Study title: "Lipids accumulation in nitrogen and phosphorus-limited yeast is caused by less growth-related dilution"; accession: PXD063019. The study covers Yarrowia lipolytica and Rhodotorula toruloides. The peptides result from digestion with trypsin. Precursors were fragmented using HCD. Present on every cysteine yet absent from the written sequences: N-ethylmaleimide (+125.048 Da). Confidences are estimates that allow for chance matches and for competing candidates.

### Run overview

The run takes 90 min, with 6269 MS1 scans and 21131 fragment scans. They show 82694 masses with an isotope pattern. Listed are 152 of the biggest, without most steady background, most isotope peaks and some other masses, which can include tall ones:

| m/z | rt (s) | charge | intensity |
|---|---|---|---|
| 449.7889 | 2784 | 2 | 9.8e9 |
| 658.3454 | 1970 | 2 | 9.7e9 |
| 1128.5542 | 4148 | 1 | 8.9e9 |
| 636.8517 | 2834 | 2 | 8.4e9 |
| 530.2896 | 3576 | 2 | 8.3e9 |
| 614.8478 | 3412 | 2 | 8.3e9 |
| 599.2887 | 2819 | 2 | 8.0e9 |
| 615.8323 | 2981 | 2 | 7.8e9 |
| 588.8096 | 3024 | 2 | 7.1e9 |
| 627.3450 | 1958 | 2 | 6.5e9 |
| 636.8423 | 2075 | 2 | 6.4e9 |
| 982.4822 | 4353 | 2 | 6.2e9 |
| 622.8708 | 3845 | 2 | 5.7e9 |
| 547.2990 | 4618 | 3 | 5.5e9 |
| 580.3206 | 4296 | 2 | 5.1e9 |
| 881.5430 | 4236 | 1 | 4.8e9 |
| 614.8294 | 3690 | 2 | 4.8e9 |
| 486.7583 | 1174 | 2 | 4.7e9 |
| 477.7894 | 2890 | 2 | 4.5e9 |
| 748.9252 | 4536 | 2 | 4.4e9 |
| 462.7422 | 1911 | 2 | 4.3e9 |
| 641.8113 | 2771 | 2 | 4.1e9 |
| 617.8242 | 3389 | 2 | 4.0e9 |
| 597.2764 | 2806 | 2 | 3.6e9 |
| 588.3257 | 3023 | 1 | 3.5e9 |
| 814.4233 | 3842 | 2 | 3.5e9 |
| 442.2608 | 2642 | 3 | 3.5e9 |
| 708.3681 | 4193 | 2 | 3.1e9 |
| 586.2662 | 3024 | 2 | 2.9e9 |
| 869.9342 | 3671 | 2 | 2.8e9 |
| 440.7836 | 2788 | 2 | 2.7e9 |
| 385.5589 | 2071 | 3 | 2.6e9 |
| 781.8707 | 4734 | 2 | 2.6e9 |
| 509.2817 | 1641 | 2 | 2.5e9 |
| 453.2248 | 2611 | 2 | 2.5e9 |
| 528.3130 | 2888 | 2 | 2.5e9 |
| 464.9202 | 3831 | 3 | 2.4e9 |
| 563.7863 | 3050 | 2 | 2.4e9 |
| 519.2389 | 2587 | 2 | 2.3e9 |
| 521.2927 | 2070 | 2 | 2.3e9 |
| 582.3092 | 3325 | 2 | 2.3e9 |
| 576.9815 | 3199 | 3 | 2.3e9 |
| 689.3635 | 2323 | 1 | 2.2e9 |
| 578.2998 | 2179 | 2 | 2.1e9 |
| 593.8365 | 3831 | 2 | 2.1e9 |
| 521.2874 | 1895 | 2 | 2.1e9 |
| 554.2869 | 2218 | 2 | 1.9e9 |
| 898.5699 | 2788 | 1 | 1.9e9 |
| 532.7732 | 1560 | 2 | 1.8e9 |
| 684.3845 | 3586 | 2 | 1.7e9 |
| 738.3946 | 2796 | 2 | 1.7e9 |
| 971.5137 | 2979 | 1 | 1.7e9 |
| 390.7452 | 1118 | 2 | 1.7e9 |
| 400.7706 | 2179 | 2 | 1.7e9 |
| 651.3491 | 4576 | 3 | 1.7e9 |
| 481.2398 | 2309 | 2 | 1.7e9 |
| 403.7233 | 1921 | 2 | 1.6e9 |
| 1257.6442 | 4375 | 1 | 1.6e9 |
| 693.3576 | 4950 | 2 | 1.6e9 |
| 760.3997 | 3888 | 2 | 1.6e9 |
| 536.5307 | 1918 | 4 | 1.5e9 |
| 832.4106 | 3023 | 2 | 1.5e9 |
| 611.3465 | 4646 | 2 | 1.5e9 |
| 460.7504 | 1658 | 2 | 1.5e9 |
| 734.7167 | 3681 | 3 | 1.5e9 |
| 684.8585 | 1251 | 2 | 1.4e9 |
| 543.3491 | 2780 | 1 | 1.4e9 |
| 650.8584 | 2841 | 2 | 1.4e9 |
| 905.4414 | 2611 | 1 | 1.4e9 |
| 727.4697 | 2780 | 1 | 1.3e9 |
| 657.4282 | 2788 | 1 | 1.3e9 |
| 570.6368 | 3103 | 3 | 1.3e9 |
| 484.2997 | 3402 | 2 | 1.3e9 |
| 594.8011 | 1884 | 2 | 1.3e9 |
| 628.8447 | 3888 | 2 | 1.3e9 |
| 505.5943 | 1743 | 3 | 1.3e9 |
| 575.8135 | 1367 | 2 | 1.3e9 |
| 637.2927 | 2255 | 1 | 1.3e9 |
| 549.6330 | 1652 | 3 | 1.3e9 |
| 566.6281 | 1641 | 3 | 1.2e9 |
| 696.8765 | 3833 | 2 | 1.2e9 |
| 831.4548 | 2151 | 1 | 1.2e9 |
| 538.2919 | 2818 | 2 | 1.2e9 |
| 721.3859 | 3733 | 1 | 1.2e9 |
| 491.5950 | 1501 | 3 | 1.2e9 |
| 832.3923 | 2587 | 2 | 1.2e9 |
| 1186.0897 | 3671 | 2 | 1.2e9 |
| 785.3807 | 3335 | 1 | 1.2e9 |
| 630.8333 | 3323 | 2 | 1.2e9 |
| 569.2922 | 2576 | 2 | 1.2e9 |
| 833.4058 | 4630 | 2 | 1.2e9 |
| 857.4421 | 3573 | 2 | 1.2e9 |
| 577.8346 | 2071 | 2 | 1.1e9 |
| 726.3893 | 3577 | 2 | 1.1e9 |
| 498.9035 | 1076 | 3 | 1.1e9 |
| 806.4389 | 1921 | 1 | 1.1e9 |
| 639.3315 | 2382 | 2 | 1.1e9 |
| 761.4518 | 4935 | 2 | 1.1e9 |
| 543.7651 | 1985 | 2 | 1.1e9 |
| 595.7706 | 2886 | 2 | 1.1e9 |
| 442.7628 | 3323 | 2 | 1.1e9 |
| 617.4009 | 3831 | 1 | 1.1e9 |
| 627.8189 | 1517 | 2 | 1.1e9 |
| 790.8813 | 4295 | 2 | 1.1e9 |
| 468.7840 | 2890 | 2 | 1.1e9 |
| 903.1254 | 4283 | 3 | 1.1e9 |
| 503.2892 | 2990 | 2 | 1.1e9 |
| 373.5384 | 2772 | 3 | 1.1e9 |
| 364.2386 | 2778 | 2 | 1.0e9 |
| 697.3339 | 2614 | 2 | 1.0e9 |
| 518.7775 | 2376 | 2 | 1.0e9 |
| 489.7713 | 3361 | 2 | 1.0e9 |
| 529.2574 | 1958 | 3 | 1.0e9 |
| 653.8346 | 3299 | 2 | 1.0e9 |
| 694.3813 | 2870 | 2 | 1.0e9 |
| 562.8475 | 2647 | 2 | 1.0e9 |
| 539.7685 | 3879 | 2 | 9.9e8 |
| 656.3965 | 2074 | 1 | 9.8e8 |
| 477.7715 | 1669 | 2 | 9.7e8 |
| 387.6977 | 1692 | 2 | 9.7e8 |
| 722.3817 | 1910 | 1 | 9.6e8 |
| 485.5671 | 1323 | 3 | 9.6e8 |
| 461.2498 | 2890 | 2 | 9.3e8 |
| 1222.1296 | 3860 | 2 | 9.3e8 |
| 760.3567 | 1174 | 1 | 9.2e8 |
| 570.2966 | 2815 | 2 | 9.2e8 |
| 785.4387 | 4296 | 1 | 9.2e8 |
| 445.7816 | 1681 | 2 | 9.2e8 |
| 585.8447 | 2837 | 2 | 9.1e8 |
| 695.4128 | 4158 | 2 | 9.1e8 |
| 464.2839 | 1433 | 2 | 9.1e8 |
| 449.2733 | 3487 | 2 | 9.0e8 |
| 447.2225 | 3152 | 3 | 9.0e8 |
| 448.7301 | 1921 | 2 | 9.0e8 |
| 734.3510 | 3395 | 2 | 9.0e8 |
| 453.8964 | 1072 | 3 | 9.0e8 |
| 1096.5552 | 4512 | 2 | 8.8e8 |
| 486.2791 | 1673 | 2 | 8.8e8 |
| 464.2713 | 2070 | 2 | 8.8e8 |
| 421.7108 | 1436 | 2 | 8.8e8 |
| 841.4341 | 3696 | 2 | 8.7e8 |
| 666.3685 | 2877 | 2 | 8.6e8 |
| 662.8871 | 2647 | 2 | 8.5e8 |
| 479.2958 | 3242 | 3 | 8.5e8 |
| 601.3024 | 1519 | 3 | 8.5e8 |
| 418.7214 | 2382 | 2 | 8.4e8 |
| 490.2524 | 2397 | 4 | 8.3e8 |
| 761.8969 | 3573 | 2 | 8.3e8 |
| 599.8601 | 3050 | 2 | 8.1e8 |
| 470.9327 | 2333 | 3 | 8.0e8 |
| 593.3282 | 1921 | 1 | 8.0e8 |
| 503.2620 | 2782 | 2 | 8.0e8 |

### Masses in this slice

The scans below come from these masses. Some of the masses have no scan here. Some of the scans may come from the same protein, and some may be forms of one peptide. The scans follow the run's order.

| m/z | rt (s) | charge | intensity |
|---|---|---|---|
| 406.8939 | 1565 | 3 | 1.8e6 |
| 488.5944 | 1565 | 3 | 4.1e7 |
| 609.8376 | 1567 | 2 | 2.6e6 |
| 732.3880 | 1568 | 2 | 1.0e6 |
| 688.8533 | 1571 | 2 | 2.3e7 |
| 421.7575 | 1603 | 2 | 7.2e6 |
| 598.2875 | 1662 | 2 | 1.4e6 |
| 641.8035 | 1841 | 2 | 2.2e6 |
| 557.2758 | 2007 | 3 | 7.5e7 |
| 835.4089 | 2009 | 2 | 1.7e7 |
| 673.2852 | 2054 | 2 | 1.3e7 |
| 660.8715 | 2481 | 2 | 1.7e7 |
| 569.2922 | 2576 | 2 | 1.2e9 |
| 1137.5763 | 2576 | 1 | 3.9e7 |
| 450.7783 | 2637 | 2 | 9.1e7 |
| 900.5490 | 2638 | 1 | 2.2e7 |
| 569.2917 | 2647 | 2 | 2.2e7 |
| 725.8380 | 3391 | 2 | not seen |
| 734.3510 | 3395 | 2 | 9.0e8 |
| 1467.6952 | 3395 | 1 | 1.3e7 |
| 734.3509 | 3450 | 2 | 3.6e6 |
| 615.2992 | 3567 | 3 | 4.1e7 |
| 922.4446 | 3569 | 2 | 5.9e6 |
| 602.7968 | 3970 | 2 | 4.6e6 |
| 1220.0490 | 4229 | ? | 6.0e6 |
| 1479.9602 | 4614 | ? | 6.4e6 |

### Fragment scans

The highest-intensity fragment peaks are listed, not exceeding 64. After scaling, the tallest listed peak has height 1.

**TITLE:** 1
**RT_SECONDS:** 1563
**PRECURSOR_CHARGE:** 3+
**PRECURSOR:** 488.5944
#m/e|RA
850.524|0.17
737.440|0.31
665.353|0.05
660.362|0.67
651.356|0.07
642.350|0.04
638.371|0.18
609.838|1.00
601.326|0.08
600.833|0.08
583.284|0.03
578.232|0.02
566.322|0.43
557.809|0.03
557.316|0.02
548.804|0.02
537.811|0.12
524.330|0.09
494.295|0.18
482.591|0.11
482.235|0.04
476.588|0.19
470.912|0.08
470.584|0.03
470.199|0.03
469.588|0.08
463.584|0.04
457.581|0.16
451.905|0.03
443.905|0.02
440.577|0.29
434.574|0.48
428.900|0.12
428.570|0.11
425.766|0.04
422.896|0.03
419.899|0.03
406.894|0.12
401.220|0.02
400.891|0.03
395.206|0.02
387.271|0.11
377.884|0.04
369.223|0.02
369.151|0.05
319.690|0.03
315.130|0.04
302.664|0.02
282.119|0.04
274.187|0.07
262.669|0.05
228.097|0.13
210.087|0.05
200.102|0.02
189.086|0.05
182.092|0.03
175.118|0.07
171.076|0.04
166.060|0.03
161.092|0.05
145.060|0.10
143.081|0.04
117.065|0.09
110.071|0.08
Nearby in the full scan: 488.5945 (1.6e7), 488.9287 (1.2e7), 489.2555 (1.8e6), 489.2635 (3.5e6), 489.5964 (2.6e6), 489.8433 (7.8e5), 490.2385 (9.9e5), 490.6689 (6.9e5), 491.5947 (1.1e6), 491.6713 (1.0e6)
Peptide: GSTSGSHIVNHLVR
Estimated probability: 0.99
Competing matches: none close
Source protein: BY PROTMAP: gi|342320526|gb|EGU12466.1| ATP dependent helicase [Rhodotorula glutinis ATCC 204091] (FGENESH: predicted gene_7.148, A0A0K3CH32)
Matched peaks: 609.838 y11^2, 660.362 y12^2, 566.322 y10^2, 737.440 y6, 440.577 y12^3, 494.295 y8^2, 638.371 y5, 850.524 y7, 228.097 b3-H2O, 537.811 y9^2, 406.894 y11^3, 482.591 precursor-H2O^3, 387.271 y3, 145.060 b2, 524.330 y4, 117.065 a2, 469.588 y13^3, 600.833 y11-H2O^2, 601.326 y11-NH3^2, 110.071 imm H, 274.187 y2, 651.356 y12-H2O^2, 175.118 y1, 262.669 y4^2, 189.086 internal-ST, 161.092 internal-ST-CO, 369.151 internal-SGSH, 282.119 internal-GSH, 171.076 internal-ST-H2O, 315.130 b4-H2O, 425.766 y7^2, 557.809 y10-NH3^2, 319.690 y5^2, 395.206 internal-GSHI, 369.223 y6^2, 557.316 y10-H2O^2

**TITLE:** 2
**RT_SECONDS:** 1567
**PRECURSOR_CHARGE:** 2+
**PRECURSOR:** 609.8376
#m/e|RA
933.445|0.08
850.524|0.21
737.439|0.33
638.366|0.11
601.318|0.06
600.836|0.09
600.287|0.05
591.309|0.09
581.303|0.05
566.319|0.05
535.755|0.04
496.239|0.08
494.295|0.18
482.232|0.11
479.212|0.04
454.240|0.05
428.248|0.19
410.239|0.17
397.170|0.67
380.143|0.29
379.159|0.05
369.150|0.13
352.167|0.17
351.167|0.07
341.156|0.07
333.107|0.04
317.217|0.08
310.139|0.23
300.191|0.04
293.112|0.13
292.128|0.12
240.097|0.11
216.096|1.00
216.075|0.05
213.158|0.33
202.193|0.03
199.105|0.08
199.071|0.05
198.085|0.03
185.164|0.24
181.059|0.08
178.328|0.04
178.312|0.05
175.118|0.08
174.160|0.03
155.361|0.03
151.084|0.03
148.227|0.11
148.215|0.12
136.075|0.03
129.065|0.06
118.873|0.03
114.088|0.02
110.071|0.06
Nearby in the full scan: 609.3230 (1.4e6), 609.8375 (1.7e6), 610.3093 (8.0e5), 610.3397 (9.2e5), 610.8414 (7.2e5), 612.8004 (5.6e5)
Compared with scan 1, the neutral mass is about 245.10 Da lighter. The two peak together, so the shorter may have broken off the longer in the ion source. The peaks in common include that scan's y1, y5, y6, y7, y8^2 and y10^2.
Peptide: SGSHIVNHLVR
Estimated probability: 0.99
Competing matches: none close
Source protein: BY PROTMAP: gi|342320526|gb|EGU12466.1| ATP dependent helicase [Rhodotorula glutinis ATCC 204091] (FGENESH: predicted gene_7.148, A0A0K3CH32)
Matched peaks: 737.439 y6, 850.524 y7, 494.295 y8^2, 369.150 b4, 482.232 b5, 638.366 y5, 600.836 precursor-H2O^2, 175.118 y1, 341.156 a4, 601.318 precursor-NH3^2, 110.071 imm H, 454.240 a5, 581.303 b6, 566.319 y10^2

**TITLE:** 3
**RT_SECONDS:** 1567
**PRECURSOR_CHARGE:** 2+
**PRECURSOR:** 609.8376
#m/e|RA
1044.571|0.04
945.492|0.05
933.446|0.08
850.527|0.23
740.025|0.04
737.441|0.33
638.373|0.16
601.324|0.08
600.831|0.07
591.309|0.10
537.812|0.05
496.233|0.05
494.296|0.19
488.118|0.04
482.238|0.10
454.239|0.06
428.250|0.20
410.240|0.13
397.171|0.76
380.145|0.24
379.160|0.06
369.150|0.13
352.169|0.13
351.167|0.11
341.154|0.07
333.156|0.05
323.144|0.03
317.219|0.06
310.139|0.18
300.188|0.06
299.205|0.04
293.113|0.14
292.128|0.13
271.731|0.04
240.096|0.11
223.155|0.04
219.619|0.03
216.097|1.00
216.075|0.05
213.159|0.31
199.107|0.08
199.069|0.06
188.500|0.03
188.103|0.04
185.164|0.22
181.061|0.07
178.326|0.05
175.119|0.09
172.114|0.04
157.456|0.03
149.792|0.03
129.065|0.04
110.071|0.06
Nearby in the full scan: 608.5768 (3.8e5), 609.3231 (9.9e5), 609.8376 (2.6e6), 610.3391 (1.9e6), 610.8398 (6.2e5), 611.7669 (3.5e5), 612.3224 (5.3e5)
Same precursor as scan 2 and at about the same time. Shared peaks include scan 2's b4, b5, y1, y5, y6, y7 and y8^2.
Peptide: SGSHIVNHLVR
Estimated probability: 0.99
Competing matches: none close
Source protein: BY PROTMAP: gi|342320526|gb|EGU12466.1| ATP dependent helicase [Rhodotorula glutinis ATCC 204091] (FGENESH: predicted gene_7.148, A0A0K3CH32)
Matched peaks: 737.441 y6, 850.527 y7, 494.296 y8^2, 638.373 y5, 369.150 b4, 482.238 b5, 175.119 y1, 601.324 precursor-NH3^2, 600.831 precursor-H2O^2, 341.154 a4, 454.239 a5, 110.071 imm H, 945.492 b9, 537.812 y9^2

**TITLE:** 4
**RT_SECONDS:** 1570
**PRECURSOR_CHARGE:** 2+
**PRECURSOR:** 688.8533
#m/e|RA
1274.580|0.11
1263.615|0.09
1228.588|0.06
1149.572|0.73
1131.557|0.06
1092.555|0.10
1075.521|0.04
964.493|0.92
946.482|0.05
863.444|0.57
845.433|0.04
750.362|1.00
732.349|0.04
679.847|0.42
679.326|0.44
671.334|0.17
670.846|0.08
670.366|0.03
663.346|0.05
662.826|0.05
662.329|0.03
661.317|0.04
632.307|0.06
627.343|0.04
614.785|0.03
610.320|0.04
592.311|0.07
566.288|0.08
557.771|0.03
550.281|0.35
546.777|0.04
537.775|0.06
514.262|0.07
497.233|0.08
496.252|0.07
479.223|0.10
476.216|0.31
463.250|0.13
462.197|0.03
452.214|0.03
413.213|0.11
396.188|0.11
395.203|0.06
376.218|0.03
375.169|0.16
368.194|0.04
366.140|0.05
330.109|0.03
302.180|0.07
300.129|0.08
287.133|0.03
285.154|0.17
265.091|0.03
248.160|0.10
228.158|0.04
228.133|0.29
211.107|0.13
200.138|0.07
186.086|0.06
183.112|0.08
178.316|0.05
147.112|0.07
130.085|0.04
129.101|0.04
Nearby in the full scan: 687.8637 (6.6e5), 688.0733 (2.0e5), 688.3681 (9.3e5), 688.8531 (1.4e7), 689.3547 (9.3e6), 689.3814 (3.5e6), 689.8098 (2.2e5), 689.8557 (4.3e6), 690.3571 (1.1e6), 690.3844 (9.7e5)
Peptide: LNGQTLAESSQTK
Estimated probability: 0.99
Competing matches: none close
Source protein: DUF427 domain-containing protein (FGENESH: predicted gene_8.349, A0A0K3CI36)
Matched peaks: 750.362 y7, 964.493 y9, 1149.572 y11, 863.444 y8, 679.326 y6, 679.847 precursor-H2O^2, 550.281 y5, 228.133 b2, 285.154 b3, 463.250 y4, 211.107 b2-NH3, 413.213 b4, 396.188 b4-NH3, 1092.555 y10, 248.160 y2, 1263.615 y12, 497.233 b5-NH3, 300.129 internal-NGQ, 566.288 y11-H2O^2, 147.112 y1, 200.138 a2, 514.262 b5, 496.252 b5-H2O, 632.307 y12^2, 1131.557 y11-H2O, 186.086 internal-GQ, 395.203 b4-H2O, 537.775 y10-H2O^2, 946.482 y9-H2O, 627.343 b6, 546.777 y10^2, 129.101 y1-H2O, 610.320 b6-NH3, 732.349 y7-H2O, 1075.521 y10-NH3, 845.433 y8-H2O, 661.317 y6-H2O, 130.085 y1-NH3, 287.133 internal-GQT, 376.218 y3

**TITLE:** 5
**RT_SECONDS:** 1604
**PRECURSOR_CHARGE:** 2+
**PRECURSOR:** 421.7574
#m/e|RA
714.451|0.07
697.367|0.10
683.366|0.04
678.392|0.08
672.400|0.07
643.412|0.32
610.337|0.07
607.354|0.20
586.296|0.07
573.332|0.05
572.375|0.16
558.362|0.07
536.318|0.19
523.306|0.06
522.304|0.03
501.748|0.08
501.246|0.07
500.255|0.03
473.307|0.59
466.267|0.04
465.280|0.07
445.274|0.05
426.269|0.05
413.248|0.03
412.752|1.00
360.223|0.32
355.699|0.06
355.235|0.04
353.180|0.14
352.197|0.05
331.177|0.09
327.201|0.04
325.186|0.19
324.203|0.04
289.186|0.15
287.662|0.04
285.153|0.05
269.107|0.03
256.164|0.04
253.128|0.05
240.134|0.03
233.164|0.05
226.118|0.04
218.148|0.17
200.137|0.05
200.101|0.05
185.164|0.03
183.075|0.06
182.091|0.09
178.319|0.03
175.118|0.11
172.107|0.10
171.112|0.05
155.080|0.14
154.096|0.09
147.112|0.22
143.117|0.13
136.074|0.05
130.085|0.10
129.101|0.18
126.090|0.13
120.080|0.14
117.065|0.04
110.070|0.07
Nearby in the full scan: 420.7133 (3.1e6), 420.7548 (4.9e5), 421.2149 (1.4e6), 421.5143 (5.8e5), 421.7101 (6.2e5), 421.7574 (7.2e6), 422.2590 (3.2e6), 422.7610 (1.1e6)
Peptide: QAAVLAAAK
Estimated probability: 0.99
Competing matches: none close
Source protein: Lysosomal dipeptide transporter MFSD1 (FGENESH: predicted gene_18.104, A0A0K3CS72)
Matched peaks: 412.752 precursor-H2O^2, 473.307 y5, 360.223 y4, 643.412 y7, 147.112 y1, 607.354 b7-H2O, 536.318 b6-H2O, 129.101 y1-H2O, 218.148 y2, 572.375 y6, 289.186 y3, 353.180 b4-NH3, 143.117 internal-AV-CO, 130.085 y1-NH3, 172.107 a2, 182.091 b2-H2O, 678.392 b8-H2O, 465.280 b5-H2O, 714.451 y8, 183.075 b2-NH3, 200.101 b2, 352.197 b4-H2O, 200.137 y2-H2O, 253.128 b3-H2O, 171.112 internal-AV, 327.201 internal-LAAA, 466.267 b5-NH3, 256.164 internal-LAA, 355.235 internal-AAVL, 413.248 precursor-NH3^2

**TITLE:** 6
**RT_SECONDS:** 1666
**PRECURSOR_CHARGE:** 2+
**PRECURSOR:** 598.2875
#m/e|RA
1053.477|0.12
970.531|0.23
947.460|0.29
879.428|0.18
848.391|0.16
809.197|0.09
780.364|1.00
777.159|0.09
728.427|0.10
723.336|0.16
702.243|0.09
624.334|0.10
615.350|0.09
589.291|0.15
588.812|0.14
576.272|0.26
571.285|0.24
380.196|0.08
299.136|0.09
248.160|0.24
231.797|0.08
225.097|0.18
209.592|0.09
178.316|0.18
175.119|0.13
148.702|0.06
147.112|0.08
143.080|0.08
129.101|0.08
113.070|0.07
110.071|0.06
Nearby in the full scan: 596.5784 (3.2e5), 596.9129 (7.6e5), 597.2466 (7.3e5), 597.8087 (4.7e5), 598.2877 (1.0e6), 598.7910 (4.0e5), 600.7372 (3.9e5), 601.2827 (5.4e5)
Peptide: AASSVGFSQADR
Estimated probability: 0.99
Competing matches: none close
Source protein: BY PROTMAP: gi|342320526|gb|EGU12466.1| ATP dependent helicase [Rhodotorula glutinis ATCC 204091] (FGENESH: predicted gene_7.148, A0A0K3CH32)
Matched peaks: 780.364 y7, 576.272 y5, 879.428 y8, 723.336 y6, 589.291 precursor-H2O^2, 175.119 y1, 1053.477 y10, 299.136 b4-H2O, 143.080 b2

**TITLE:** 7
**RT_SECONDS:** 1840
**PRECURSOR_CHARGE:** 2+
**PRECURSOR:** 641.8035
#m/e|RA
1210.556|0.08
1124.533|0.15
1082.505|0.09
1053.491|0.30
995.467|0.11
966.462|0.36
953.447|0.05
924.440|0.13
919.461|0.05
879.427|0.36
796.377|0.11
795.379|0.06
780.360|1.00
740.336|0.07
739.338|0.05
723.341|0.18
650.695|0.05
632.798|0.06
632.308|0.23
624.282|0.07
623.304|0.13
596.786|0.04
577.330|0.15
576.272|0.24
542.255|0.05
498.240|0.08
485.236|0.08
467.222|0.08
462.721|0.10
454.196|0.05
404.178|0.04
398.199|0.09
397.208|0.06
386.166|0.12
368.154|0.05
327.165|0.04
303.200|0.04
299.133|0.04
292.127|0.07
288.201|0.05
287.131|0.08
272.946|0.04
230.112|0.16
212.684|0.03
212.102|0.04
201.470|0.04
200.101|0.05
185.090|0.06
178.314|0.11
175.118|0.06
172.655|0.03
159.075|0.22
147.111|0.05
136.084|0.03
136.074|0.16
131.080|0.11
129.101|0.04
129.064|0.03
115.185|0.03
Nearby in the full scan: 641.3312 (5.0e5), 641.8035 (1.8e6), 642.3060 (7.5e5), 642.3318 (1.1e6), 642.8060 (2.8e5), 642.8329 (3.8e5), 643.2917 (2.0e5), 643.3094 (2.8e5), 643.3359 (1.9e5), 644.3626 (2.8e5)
Compared with scan 6, the neutral mass is about 87.03 Da heavier. Recurring here: that scan's y1, y5, y6, y7, y8 and y10. Moved by the same mass: that scan's b2 to 230.112 (b3 here).
Peptide: SAASSVGFSQADR
Estimated probability: 0.99
Competing matches: none close
Source protein: BY PROTMAP: gi|342320526|gb|EGU12466.1| ATP dependent helicase [Rhodotorula glutinis ATCC 204091] (FGENESH: predicted gene_7.148, A0A0K3CH32)
Matched peaks: 780.360 y7, 966.462 y9, 879.427 y8, 1053.491 y10, 576.272 y5, 159.075 b2, 723.341 y6, 230.112 b3, 1124.533 y11, 386.166 b5-H2O, 131.080 a2, 485.236 b6-H2O, 292.127 internal-GFS, 175.118 y1, 632.798 precursor-H2O^2, 542.255 b7-H2O, 200.101 internal-QA, 212.102 b3-H2O, 404.178 b5, 299.133 b4-H2O

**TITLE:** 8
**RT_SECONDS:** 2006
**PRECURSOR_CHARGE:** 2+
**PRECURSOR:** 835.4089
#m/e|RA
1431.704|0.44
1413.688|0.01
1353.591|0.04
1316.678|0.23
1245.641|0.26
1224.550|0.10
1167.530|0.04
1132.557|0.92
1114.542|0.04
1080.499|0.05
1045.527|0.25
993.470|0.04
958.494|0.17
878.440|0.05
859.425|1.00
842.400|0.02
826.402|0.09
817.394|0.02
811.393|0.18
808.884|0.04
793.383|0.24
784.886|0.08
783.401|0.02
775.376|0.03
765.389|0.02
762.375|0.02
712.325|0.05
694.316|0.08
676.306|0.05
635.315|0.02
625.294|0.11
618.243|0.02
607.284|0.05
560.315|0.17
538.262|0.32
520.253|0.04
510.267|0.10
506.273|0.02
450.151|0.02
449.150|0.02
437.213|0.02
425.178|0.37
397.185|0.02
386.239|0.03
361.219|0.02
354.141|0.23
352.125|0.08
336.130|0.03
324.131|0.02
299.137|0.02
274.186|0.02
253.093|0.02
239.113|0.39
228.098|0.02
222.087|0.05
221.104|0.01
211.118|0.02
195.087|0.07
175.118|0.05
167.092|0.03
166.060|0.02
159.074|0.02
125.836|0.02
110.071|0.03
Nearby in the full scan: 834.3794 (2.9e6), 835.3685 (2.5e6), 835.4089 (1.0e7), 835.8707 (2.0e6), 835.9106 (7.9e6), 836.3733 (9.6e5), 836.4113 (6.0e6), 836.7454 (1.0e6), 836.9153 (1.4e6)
Peptide: THDAISSVPSDAQSVR
Estimated probability: 0.99
Competing matches: none close
Source protein: BY PROTMAP: gi|342320526|gb|EGU12466.1| ATP dependent helicase [Rhodotorula glutinis ATCC 204091] (FGENESH: predicted gene_7.148, A0A0K3CH32)
Matched peaks: 859.425 y8, 1132.557 y11, 1431.704 y14, 239.113 b2, 425.178 b4, 538.262 b5, 1245.641 y12, 1045.527 y10, 793.383 b8-H2O, 354.141 b3, 1316.678 y13, 811.393 b8, 560.315 y5, 958.494 y9, 625.294 b6, 510.267 a5, 826.402 precursor-H2O^2, 694.316 b7-H2O, 784.886 y15^2, 712.325 b7, 175.118 y1, 607.284 b6-H2O, 520.253 b5-H2O, 1114.542 y11-H2O, 336.130 b3-H2O, 110.071 imm H, 762.375 y7, 211.118 a2, 842.400 y8-NH3, 324.131 internal-HDA, 253.093 internal-HD, 783.401 a8, 397.185 a4, 274.186 y2, 361.219 y3, 437.213 internal-HDAI, 1413.688 y14-H2O, 221.104 b2-H2O

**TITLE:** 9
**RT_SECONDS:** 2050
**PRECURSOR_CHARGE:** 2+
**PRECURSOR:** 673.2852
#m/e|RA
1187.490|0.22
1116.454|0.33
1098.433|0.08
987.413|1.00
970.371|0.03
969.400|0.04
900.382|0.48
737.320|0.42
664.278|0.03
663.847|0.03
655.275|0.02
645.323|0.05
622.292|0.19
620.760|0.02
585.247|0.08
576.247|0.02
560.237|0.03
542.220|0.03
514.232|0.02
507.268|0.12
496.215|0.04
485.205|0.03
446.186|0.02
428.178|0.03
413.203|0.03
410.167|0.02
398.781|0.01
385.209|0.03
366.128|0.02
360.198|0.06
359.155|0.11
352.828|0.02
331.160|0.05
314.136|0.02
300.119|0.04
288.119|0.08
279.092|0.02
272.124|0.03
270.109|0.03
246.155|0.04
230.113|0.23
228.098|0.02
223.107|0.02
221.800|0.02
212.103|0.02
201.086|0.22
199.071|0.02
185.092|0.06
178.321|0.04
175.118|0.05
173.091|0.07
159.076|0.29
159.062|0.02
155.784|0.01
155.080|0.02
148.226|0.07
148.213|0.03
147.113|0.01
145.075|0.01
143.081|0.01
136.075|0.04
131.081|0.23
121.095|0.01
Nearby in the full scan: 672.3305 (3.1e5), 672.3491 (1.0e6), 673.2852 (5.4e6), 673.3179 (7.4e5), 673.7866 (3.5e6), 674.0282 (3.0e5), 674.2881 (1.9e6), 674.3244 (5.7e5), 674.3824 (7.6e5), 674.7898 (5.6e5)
Peptide: SAAESYDDFNAR
Estimated probability: 0.99
Competing matches: none close
Source protein: Cytochrome c oxidase subunit 6, mitochondrial (RHTO0S_19e02300g, A0A061BFE8)
Matched peaks: 987.413 y8, 900.382 y7, 737.320 y6, 1116.454 y9, 159.076 b2, 230.113 b3, 131.081 a2, 201.086 internal-AE, 1187.490 y10, 622.292 y5, 507.268 y4, 359.155 b4, 288.119 internal-AES, 585.247 y10-H2O^2, 173.091 internal-AE-CO, 360.198 y3, 175.118 y1, 331.160 a4, 246.155 y2, 969.400 y8-H2O, 136.075 imm Y, 664.278 precursor-H2O^2, 428.178 b5-H2O, 485.205 y8-H2O^2, 272.124 internal-AAE, 270.109 internal-AES-H2O, 446.186 b5, 620.760 y11-H2O^2, 212.103 b3-H2O, 366.128 internal-SYD, 143.081 internal-AA

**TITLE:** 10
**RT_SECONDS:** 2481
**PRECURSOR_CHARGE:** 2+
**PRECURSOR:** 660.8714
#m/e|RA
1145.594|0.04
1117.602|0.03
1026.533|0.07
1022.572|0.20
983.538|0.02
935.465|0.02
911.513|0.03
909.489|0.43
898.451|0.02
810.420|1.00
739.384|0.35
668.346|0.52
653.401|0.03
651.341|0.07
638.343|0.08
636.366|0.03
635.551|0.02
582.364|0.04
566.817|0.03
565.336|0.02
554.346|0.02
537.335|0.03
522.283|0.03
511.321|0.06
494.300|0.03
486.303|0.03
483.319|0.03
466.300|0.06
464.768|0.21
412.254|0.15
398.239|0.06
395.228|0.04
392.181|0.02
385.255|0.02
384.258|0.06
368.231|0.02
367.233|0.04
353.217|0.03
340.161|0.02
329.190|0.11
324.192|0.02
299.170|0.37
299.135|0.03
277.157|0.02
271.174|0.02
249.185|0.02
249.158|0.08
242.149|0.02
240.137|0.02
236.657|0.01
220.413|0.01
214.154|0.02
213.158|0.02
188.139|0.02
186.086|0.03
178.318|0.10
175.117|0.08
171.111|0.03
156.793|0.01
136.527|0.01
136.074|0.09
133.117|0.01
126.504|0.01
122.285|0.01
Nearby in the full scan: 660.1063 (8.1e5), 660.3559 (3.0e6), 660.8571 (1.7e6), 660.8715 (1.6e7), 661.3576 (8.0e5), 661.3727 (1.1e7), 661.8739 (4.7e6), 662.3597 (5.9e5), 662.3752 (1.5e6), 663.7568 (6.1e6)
Peptide: LGQLVAAPNQPGR
Estimated probability: 0.99
Competing matches: none close
Source protein: RHTO0S07e03070g1_1 (FGENESH: predicted gene_7.72, A0A061B724)
Matched peaks: 810.420 y8, 668.346 y6, 909.489 y9, 299.170 b3, 739.384 y7, 1022.572 y10, 412.254 b4, 329.190 y3, 175.117 y1, 398.239 internal-GQLV, 511.321 b5, 384.258 a4, 582.364 b6, 395.228 b4-NH3, 186.086 internal-GQ, 653.401 b7, 636.366 b7-NH3, 494.300 b5-NH3, 171.111 b2, 213.158 internal-LV, 242.149 internal-QL, 565.336 b6-NH3, 214.154 internal-QL-CO, 340.161 internal-PNQ, 271.174 a3

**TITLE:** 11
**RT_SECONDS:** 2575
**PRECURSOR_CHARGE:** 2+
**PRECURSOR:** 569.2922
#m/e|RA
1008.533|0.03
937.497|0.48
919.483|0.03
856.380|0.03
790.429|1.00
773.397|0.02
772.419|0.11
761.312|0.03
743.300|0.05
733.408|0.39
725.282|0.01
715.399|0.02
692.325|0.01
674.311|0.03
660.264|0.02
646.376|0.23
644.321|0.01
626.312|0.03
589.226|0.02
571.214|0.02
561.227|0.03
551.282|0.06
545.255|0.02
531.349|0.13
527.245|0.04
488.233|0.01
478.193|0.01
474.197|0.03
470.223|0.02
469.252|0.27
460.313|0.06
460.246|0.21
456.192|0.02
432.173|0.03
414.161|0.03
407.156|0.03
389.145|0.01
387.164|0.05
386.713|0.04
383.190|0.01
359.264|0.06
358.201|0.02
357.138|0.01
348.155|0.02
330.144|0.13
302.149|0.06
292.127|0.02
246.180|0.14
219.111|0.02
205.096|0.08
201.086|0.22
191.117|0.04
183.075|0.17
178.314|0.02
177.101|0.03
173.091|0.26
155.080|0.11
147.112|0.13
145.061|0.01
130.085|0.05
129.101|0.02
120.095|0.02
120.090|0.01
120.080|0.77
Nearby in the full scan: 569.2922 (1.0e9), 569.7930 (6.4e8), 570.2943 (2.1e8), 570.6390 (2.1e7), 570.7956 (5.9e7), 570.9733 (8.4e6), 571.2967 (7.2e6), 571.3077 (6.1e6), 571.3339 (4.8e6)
Peptide: EAFGSDATIVK
Estimated probability: 0.99
Competing matches: none close
Source protein: RHTO0S07e03070g1_1 (FGENESH: predicted gene_7.72, A0A061B724)
Matched peaks: 790.429 y8, 120.080 imm F, 937.497 y9, 733.408 y7, 469.252 y9^2, 173.091 a2, 646.376 y6, 201.086 b2, 460.246 y9-H2O^2, 183.075 b2-H2O, 246.180 y2, 147.112 y1, 330.144 b3-H2O, 531.349 y5, 772.419 y8-H2O, 205.096 internal-FG, 460.313 y4, 359.264 y3, 387.164 b4-H2O, 130.085 y1-NH3, 386.713 y8-H2O^2, 191.117 internal-AF-CO, 177.101 internal-FG-CO, 474.197 b5-H2O, 919.483 y9-H2O, 1008.533 y10, 761.312 b8-H2O, 407.156 internal-FGSD, 129.101 y1-H2O, 589.226 b6-H2O, 715.399 y7-H2O, 660.264 b7-H2O, 348.155 b3, 219.111 internal-AF, 773.397 y8-NH3, 292.127 internal-FGS, 358.201 y7-H2O^2, 145.061 internal-GS

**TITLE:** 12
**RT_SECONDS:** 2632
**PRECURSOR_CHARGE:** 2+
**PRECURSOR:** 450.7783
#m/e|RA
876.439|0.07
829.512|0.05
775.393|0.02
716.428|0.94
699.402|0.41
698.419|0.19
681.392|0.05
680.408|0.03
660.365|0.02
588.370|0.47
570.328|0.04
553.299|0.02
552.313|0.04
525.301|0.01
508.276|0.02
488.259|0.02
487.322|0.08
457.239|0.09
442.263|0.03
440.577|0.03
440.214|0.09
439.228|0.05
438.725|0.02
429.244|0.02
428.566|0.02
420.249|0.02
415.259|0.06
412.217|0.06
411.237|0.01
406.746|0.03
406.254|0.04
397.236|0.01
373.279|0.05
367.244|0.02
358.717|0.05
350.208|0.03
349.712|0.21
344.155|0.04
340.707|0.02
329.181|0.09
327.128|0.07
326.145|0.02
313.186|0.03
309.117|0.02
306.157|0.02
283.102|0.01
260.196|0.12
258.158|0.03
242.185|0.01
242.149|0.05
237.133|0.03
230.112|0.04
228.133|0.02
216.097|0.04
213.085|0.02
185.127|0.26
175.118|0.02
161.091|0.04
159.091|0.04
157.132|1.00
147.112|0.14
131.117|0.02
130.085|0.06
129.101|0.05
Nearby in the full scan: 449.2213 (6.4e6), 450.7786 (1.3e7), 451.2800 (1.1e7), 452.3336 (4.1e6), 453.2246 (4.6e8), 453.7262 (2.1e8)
Peptide: ALQTNLLK
Estimated probability: 0.99
Competing matches: none close
Source protein: Eukaryotic mitochondrial regulator protein-domain containing protein (FGENESH: predicted gene_17.77, A0A0K3CQU3)
Matched peaks: 157.132 a2, 716.428 y6, 588.370 y5, 699.402 y6-NH3, 185.127 b2, 349.712 y6-H2O^2, 698.419 y6-H2O, 147.112 y1, 260.196 y2, 457.239 internal-LQTN, 329.181 internal-TNL, 487.322 y4, 415.259 y7^2, 130.085 y1-NH3, 358.717 y6^2, 373.279 y3, 829.512 y7, 129.101 y1-H2O, 242.149 internal-LQ, 230.112 internal-QT, 406.254 y7-H2O^2, 216.097 internal-TN, 344.155 internal-QTN, 313.186 b3, 406.746 y7-NH3^2, 442.263 precursor-NH3^2, 350.208 y6-NH3^2, 228.133 internal-NL, 326.145 internal-QTN-H2O, 242.185 y2-H2O

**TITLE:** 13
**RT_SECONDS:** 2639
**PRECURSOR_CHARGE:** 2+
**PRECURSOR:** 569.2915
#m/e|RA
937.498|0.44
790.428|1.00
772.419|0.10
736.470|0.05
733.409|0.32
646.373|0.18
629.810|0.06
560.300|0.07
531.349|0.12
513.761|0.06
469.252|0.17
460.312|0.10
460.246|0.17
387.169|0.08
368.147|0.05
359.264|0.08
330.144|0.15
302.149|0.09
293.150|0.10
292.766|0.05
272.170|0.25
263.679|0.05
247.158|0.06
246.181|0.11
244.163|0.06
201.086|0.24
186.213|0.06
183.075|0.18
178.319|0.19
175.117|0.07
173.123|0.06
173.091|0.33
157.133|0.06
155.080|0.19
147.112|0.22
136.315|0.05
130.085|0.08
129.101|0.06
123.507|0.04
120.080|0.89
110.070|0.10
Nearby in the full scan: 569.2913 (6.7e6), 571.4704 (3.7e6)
The same precursor as scan 11. Shared peaks include scan 11's y3, y4, y5, y6, y7, y8, y9 and y9^2.
Peptide: EAFGSDATIVK
Estimated probability: 0.99
Competing matches: none close
Source protein: RHTO0S07e03070g1_1 (FGENESH: predicted gene_7.72, A0A061B724)
Matched peaks: 790.428 y8, 120.080 imm F, 937.498 y9, 173.091 a2, 733.409 y7, 201.086 b2, 147.112 y1, 183.075 b2-H2O, 646.373 y6, 469.252 y9^2, 460.246 y9-H2O^2, 330.144 b3-H2O, 531.349 y5, 246.181 y2, 460.312 y4, 772.419 y8-H2O, 359.264 y3, 130.085 y1-NH3, 387.169 b4-H2O, 129.101 y1-H2O

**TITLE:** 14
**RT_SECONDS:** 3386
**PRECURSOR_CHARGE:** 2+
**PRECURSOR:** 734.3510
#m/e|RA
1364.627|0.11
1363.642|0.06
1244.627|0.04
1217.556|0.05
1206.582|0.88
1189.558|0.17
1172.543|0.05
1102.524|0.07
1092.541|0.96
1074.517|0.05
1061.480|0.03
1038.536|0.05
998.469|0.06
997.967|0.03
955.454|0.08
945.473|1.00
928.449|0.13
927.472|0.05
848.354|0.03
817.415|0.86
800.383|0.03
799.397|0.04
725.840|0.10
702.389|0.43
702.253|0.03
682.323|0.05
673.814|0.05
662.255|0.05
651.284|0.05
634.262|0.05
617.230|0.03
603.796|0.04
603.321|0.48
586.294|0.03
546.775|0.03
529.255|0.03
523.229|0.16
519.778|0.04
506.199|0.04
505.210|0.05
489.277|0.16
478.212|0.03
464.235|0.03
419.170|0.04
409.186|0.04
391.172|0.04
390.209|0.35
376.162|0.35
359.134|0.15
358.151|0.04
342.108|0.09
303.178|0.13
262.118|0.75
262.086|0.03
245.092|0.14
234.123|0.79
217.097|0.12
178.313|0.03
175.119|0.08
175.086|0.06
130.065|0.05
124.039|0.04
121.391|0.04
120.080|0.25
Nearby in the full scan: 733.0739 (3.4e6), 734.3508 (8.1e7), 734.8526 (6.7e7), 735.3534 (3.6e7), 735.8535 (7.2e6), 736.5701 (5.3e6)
Peptide: NFNFQDVNVSGAR
Estimated probability: 0.99
Competing matches: none close
Source protein: RHTO0S07e03070g1_1 (FGENESH: predicted gene_7.72, A0A061B724)
Matched peaks: 945.473 y9, 1092.541 y10, 1206.582 y11, 817.415 y8, 234.123 a2, 262.118 b2, 603.321 y6, 702.389 y7, 376.162 b3, 390.209 y4, 120.080 imm F, 1189.558 y11-NH3, 523.229 b4, 489.277 y5, 359.134 b3-NH3, 245.092 b2-NH3, 928.449 y9-NH3, 303.178 y3, 725.840 precursor-NH3^2, 175.119 y1, 634.262 b5-NH3, 651.284 b5, 409.186 internal-FNF, 603.796 y11^2, 358.151 b3-H2O, 506.199 b4-NH3, 799.397 y8-H2O, 848.354 b7-NH3, 800.383 y8-NH3, 546.775 y10^2, 586.294 y6-NH3, 464.235 y9-H2O^2

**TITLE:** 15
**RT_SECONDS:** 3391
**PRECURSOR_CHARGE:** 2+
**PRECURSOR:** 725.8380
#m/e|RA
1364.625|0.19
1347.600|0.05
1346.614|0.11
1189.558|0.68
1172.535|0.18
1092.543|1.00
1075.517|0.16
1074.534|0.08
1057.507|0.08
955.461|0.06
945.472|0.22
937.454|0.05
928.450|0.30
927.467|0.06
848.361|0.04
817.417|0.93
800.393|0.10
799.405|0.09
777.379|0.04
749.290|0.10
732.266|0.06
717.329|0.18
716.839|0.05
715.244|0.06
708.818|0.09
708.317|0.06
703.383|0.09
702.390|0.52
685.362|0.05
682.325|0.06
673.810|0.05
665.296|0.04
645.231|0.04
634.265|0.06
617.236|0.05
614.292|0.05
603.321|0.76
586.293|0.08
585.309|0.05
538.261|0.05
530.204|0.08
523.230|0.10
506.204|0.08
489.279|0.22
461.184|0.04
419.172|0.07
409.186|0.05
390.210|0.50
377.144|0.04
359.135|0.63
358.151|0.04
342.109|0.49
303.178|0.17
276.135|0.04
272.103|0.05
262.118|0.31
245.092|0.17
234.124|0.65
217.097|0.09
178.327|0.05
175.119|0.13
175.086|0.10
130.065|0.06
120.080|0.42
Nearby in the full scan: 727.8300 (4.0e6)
Compared with scan 14, this peptide measures about 17.03 Da lighter. Recurring here: that scan's y3, y4, y5, y6, y7, y8, y9 and y10. Moved by the same mass: that scan's b3 to 359.135, b4 to 506.204, b5 to 634.265, y11 to 1189.558.
Peptide: NFN(-nh3)FQDVNVSGAR
Estimated probability: 0.75
Competing matches: none close
Source protein: RHTO0S07e03070g1_1 (FGENESH: predicted gene_7.72, A0A061B724), if the peptide is right
Matched peaks: 1092.543 y10, 817.417 y8, 603.321 y6, 1189.558 y11, 234.124 a2, 359.135 b3, 702.390 y7, 390.210 y4, 342.109 b3-NH3, 120.080 imm F, 262.118 b2, 928.450 y9-NH3, 945.472 y9, 489.279 y5, 717.329 precursor-NH3^2, 1172.535 y11-NH3, 245.092 b2-NH3, 303.178 y3, 1075.517 y10-NH3, 175.119 y1, 800.393 y8-NH3, 749.290 b6, 799.405 y8-H2O, 506.204 b4, 1074.534 y10-H2O, 586.293 y6-NH3, 732.266 b6-NH3, 634.265 b5, 927.467 y9-H2O, 617.236 b5-NH3, 685.362 y7-NH3, 538.261 y10-NH3^2, 585.309 y6-H2O, 716.839 precursor-H2O^2, 848.361 b7, 276.135 internal-FQ

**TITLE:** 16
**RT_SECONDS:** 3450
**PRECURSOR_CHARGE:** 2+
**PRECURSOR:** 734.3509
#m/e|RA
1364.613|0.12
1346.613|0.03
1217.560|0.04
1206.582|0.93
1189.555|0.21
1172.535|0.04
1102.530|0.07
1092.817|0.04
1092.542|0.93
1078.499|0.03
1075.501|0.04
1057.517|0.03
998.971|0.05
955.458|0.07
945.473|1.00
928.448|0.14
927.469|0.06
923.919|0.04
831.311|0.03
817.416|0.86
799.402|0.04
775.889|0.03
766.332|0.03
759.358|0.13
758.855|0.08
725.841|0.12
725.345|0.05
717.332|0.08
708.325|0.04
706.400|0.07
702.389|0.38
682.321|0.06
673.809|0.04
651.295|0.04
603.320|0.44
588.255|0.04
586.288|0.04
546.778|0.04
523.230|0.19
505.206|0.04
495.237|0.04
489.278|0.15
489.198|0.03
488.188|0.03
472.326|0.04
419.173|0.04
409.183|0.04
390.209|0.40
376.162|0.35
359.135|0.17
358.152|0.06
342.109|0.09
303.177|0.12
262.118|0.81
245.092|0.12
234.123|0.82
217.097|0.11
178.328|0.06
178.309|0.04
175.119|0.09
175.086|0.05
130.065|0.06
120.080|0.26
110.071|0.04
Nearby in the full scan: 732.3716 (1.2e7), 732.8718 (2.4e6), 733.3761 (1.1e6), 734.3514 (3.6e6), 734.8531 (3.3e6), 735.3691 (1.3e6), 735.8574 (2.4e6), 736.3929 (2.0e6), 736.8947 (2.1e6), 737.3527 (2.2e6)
The same precursor as scan 14. Recurring here: that scan's y5, y6, y7, y8, y9, y10, y10^2 and y11.
Peptide: NFNFQDVNVSGAR
Estimated probability: 0.99
Competing matches: none close
Source protein: RHTO0S07e03070g1_1 (FGENESH: predicted gene_7.72, A0A061B724)
Matched peaks: 945.473 y9, 1092.542 y10, 1206.582 y11, 817.416 y8, 234.123 a2, 262.118 b2, 603.320 y6, 390.209 y4, 702.389 y7, 376.162 b3, 120.080 imm F, 1189.555 y11-NH3, 523.230 b4, 359.135 b3-NH3, 489.278 y5, 928.448 y9-NH3, 725.841 precursor-NH3^2, 303.177 y3, 245.092 b2-NH3, 175.119 y1, 358.152 b3-H2O, 927.469 y9-H2O, 725.345 precursor-H2O^2, 409.183 internal-FNF, 546.778 y10^2, 586.288 y6-NH3, 505.206 internal-NFQD, 495.237 a4, 799.402 y8-H2O, 1078.499 b9

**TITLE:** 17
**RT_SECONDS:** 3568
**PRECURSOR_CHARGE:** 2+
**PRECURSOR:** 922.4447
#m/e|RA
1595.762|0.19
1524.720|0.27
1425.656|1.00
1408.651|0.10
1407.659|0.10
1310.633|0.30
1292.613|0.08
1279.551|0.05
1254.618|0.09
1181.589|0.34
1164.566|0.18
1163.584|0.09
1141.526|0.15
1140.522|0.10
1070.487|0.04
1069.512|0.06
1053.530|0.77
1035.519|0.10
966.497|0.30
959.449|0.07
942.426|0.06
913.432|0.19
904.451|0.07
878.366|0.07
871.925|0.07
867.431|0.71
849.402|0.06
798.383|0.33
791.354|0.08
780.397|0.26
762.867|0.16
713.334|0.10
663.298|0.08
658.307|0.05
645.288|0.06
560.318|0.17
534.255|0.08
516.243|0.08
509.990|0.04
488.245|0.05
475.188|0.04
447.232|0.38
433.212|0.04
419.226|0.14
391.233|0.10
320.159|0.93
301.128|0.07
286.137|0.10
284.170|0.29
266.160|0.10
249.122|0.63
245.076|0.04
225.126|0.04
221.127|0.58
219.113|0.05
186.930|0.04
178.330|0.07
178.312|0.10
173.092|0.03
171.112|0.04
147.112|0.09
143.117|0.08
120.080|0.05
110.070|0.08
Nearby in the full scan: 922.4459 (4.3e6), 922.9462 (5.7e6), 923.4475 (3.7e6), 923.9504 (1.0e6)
Peptide: TFAVDEQSVSGYIYHK
Estimated probability: 0.99
Competing matches: none close
Source protein: BY PROTMAP: gi|342320526|gb|EGU12466.1| ATP dependent helicase [Rhodotorula glutinis ATCC 204091] (FGENESH: predicted gene_7.148, A0A0K3CH32)
Matched peaks: 1425.656 y12, 320.159 b3, 1053.530 y9, 867.431 y7, 249.122 b2, 221.127 a2, 447.232 y3, 1181.589 y10, 798.383 y14^2, 1310.633 y11, 966.497 y8, 284.170 y2, 1524.720 y13, 780.397 y6, 913.432 precursor-H2O^2, 1595.762 y14, 1164.566 y10-NH3, 560.318 y4, 762.867 y13^2, 419.226 b4, 286.137 internal-AVD, 266.160 y2-H2O, 1408.651 y12-H2O isotope, 713.334 y12^2, 391.233 a4, 1407.659 y12-H2O, 1035.519 y9-H2O, 147.112 y1, 1163.584 y10-H2O, 516.243 b5-H2O, 663.298 b6, 791.354 b7, 1292.613 y11-H2O, 143.117 internal-AV-CO, 110.070 imm H, 534.255 b5, 959.449 b9-H2O, 301.128 internal-YH, 871.925 y15^2, 645.288 b6-H2O, 120.080 imm F, 219.113 internal-FA, 245.076 internal-DE, 171.112 internal-AV

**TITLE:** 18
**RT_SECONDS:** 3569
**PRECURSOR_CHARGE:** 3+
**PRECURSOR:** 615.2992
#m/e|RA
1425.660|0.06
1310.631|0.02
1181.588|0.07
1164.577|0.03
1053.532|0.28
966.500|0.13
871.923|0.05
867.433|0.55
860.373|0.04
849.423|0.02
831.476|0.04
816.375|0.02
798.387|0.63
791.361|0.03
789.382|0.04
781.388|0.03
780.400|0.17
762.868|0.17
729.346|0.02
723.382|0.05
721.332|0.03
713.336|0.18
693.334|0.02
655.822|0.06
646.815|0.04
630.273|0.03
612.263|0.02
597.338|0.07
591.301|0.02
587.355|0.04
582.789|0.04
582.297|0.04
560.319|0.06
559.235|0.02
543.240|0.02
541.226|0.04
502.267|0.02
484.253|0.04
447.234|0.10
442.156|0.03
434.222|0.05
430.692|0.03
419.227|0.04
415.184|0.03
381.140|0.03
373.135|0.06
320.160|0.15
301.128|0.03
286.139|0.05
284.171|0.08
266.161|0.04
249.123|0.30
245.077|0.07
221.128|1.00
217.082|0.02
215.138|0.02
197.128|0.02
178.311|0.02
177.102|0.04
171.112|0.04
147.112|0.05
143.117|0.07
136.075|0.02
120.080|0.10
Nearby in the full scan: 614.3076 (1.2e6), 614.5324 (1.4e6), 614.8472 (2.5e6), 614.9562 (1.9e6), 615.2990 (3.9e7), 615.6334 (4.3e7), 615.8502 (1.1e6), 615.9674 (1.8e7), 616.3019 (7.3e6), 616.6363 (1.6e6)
Same neutral mass as scan 17, at another charge and at about the same time. Shared peaks include scan 17's y9, y10, y11, y12, y12^2, y13^2, y14^2 and y15^2.
Peptide: TFAVDEQSVSGYIYHK
Estimated probability: 0.99
Competing matches: none close
Source protein: BY PROTMAP: gi|342320526|gb|EGU12466.1| ATP dependent helicase [Rhodotorula glutinis ATCC 204091] (FGENESH: predicted gene_7.148, A0A0K3CH32)
Matched peaks: 221.128 a2, 798.387 y14^2, 867.433 y7, 249.123 b2, 1053.532 y9, 713.336 y12^2, 762.868 y13^2, 780.400 y6, 320.160 b3, 966.500 y8, 447.234 y3, 120.080 imm F, 284.171 y2, 245.077 internal-DE, 1181.588 y10, 143.117 internal-AV-CO, 373.135 internal-DEQ, 1425.660 y12, 655.822 y11^2, 560.319 y4, 871.923 y15^2, 723.382 y5, 286.139 internal-AVD, 434.222 y7^2, 147.112 y1, 419.227 b4, 860.373 b8-H2O, 646.815 y11-H2O^2, 582.789 y10-NH3^2, 582.297 y10-H2O^2, 266.161 y2-H2O, 789.382 y14-H2O^2, 171.112 internal-AV, 301.128 internal-YH, 1164.577 y10-NH3, 791.361 b7, 415.184 internal-AVDE, 136.075 imm Y, 591.301 y10^2, 1310.631 y11, 849.423 y7-H2O, 217.082 internal-DE-CO

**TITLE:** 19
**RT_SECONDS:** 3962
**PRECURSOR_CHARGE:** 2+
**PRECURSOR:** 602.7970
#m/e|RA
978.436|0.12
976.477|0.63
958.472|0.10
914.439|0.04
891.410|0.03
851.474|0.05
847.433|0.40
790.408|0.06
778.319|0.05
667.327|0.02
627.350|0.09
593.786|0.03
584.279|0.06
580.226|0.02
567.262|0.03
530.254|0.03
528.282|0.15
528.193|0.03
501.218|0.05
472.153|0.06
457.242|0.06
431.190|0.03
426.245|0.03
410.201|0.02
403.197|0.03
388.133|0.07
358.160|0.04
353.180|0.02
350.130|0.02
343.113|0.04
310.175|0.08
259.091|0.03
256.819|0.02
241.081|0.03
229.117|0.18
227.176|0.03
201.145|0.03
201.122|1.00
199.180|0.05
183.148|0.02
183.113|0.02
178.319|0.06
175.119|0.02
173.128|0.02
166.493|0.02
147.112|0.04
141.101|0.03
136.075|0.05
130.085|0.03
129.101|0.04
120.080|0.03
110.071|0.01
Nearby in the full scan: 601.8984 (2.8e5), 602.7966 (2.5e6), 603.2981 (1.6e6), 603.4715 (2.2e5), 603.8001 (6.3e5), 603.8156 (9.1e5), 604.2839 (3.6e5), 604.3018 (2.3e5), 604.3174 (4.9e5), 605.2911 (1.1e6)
Peptide: DIEGYVAFYK
Estimated probability: 0.99
Competing matches: none close
Source protein: DUF427 domain-containing protein (FGENESH: predicted gene_8.349, A0A0K3CI36)
Matched peaks: 201.122 a2, 976.477 y8, 847.433 y7, 229.117 b2, 528.282 y4, 958.472 y8-H2O, 627.350 y5, 310.175 y2, 790.408 y6, 457.242 y3, 136.075 imm Y, 147.112 y1, 129.101 y1-H2O, 358.160 b3, 593.786 precursor-H2O^2, 120.080 imm F, 130.085 y1-NH3

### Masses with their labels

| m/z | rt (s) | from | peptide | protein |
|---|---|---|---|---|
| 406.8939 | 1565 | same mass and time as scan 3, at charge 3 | SGSHIVNHLVR | BY PROTMAP: gi|342320526|gb|EGU12466.1| ATP dependent helicase [Rhodotorula glutinis ATCC 204091] (A0A0K3CH32) |
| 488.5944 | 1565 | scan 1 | GSTSGSHIVNHLVR | BY PROTMAP: gi|342320526|gb|EGU12466.1| ATP dependent helicase [Rhodotorula glutinis ATCC 204091] (A0A0K3CH32) |
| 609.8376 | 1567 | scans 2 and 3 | SGSHIVNHLVR | BY PROTMAP: gi|342320526|gb|EGU12466.1| ATP dependent helicase [Rhodotorula glutinis ATCC 204091] (A0A0K3CH32) |
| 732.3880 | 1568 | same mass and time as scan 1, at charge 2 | GSTSGSHIVNHLVR | BY PROTMAP: gi|342320526|gb|EGU12466.1| ATP dependent helicase [Rhodotorula glutinis ATCC 204091] (A0A0K3CH32) |
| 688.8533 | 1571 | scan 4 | LNGQTLAESSQTK | DUF427 domain-containing protein (A0A0K3CI36) |
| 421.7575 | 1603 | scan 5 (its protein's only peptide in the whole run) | QAAVLAAAK | Lysosomal dipeptide transporter MFSD1 (A0A0K3CS72) (rests on one peptide) |
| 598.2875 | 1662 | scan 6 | AASSVGFSQADR | BY PROTMAP: gi|342320526|gb|EGU12466.1| ATP dependent helicase [Rhodotorula glutinis ATCC 204091] (A0A0K3CH32) |
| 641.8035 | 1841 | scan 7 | SAASSVGFSQADR | BY PROTMAP: gi|342320526|gb|EGU12466.1| ATP dependent helicase [Rhodotorula glutinis ATCC 204091] (A0A0K3CH32) |
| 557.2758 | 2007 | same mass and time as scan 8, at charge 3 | THDAISSVPSDAQSVR | BY PROTMAP: gi|342320526|gb|EGU12466.1| ATP dependent helicase [Rhodotorula glutinis ATCC 204091] (A0A0K3CH32) |
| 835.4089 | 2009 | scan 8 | THDAISSVPSDAQSVR | BY PROTMAP: gi|342320526|gb|EGU12466.1| ATP dependent helicase [Rhodotorula glutinis ATCC 204091] (A0A0K3CH32) |
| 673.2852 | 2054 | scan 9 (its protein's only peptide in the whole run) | SAAESYDDFNAR | Cytochrome c oxidase subunit 6, mitochondrial (A0A061BFE8) (rests on one peptide) |
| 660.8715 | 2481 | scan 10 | LGQLVAAPNQPGR | RHTO0S07e03070g1_1 (A0A061B724) |
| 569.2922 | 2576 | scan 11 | EAFGSDATIVK | RHTO0S07e03070g1_1 (A0A061B724) |
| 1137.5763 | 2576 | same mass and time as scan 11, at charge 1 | EAFGSDATIVK | RHTO0S07e03070g1_1 (A0A061B724) |
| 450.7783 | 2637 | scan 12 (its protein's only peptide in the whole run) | ALQTNLLK | Eukaryotic mitochondrial regulator protein-domain containing protein (A0A0K3CQU3) (rests on one peptide) |
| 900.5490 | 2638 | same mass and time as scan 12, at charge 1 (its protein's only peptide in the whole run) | ALQTNLLK | Eukaryotic mitochondrial regulator protein-domain containing protein (A0A0K3CQU3) (rests on one peptide) |
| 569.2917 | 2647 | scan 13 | EAFGSDATIVK | RHTO0S07e03070g1_1 (A0A061B724) |
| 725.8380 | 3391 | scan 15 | NFN(-nh3)FQDVNVSGAR (uncertain) | RHTO0S07e03070g1_1 (A0A061B724), if the peptide is right |
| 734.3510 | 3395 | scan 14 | NFNFQDVNVSGAR | RHTO0S07e03070g1_1 (A0A061B724) |
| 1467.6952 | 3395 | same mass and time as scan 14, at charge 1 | NFNFQDVNVSGAR | RHTO0S07e03070g1_1 (A0A061B724) |
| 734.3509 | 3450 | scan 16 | NFNFQDVNVSGAR | RHTO0S07e03070g1_1 (A0A061B724) |
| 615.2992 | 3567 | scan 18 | TFAVDEQSVSGYIYHK | BY PROTMAP: gi|342320526|gb|EGU12466.1| ATP dependent helicase [Rhodotorula glutinis ATCC 204091] (A0A0K3CH32) |
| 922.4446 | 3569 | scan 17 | TFAVDEQSVSGYIYHK | BY PROTMAP: gi|342320526|gb|EGU12466.1| ATP dependent helicase [Rhodotorula glutinis ATCC 204091] (A0A0K3CH32) |
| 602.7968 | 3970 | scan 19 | DIEGYVAFYK | DUF427 domain-containing protein (A0A0K3CI36) |
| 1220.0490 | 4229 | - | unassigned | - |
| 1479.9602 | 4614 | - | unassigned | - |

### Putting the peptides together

- Scans 1, 2, 3, 6, 7, 8, 17 and 18: 6 peptides of BY PROTMAP: gi|342320526|gb|EGU12466.1| ATP dependent helicase [Rhodotorula glutinis ATCC 204091] (FGENESH: predicted gene_7.148, A0A0K3CH32). These scans cover residues 140-153, 421-436, 957-972 and 1040-1052 of its 1086 residues.
- Scans 4 and 19: 2 peptides of DUF427 domain-containing protein (FGENESH: predicted gene_8.349, A0A0K3CI36). These scans cover residues 6-18 and 55-64 of its 128 residues.
- Scans 10, 11, 13, 14 and 16: 3 peptides of RHTO0S07e03070g1_1 (FGENESH: predicted gene_7.72, A0A061B724). These scans cover residues 27-39, 138-150 and 193-203 of its 379 residues. Scan 15 may belong here too.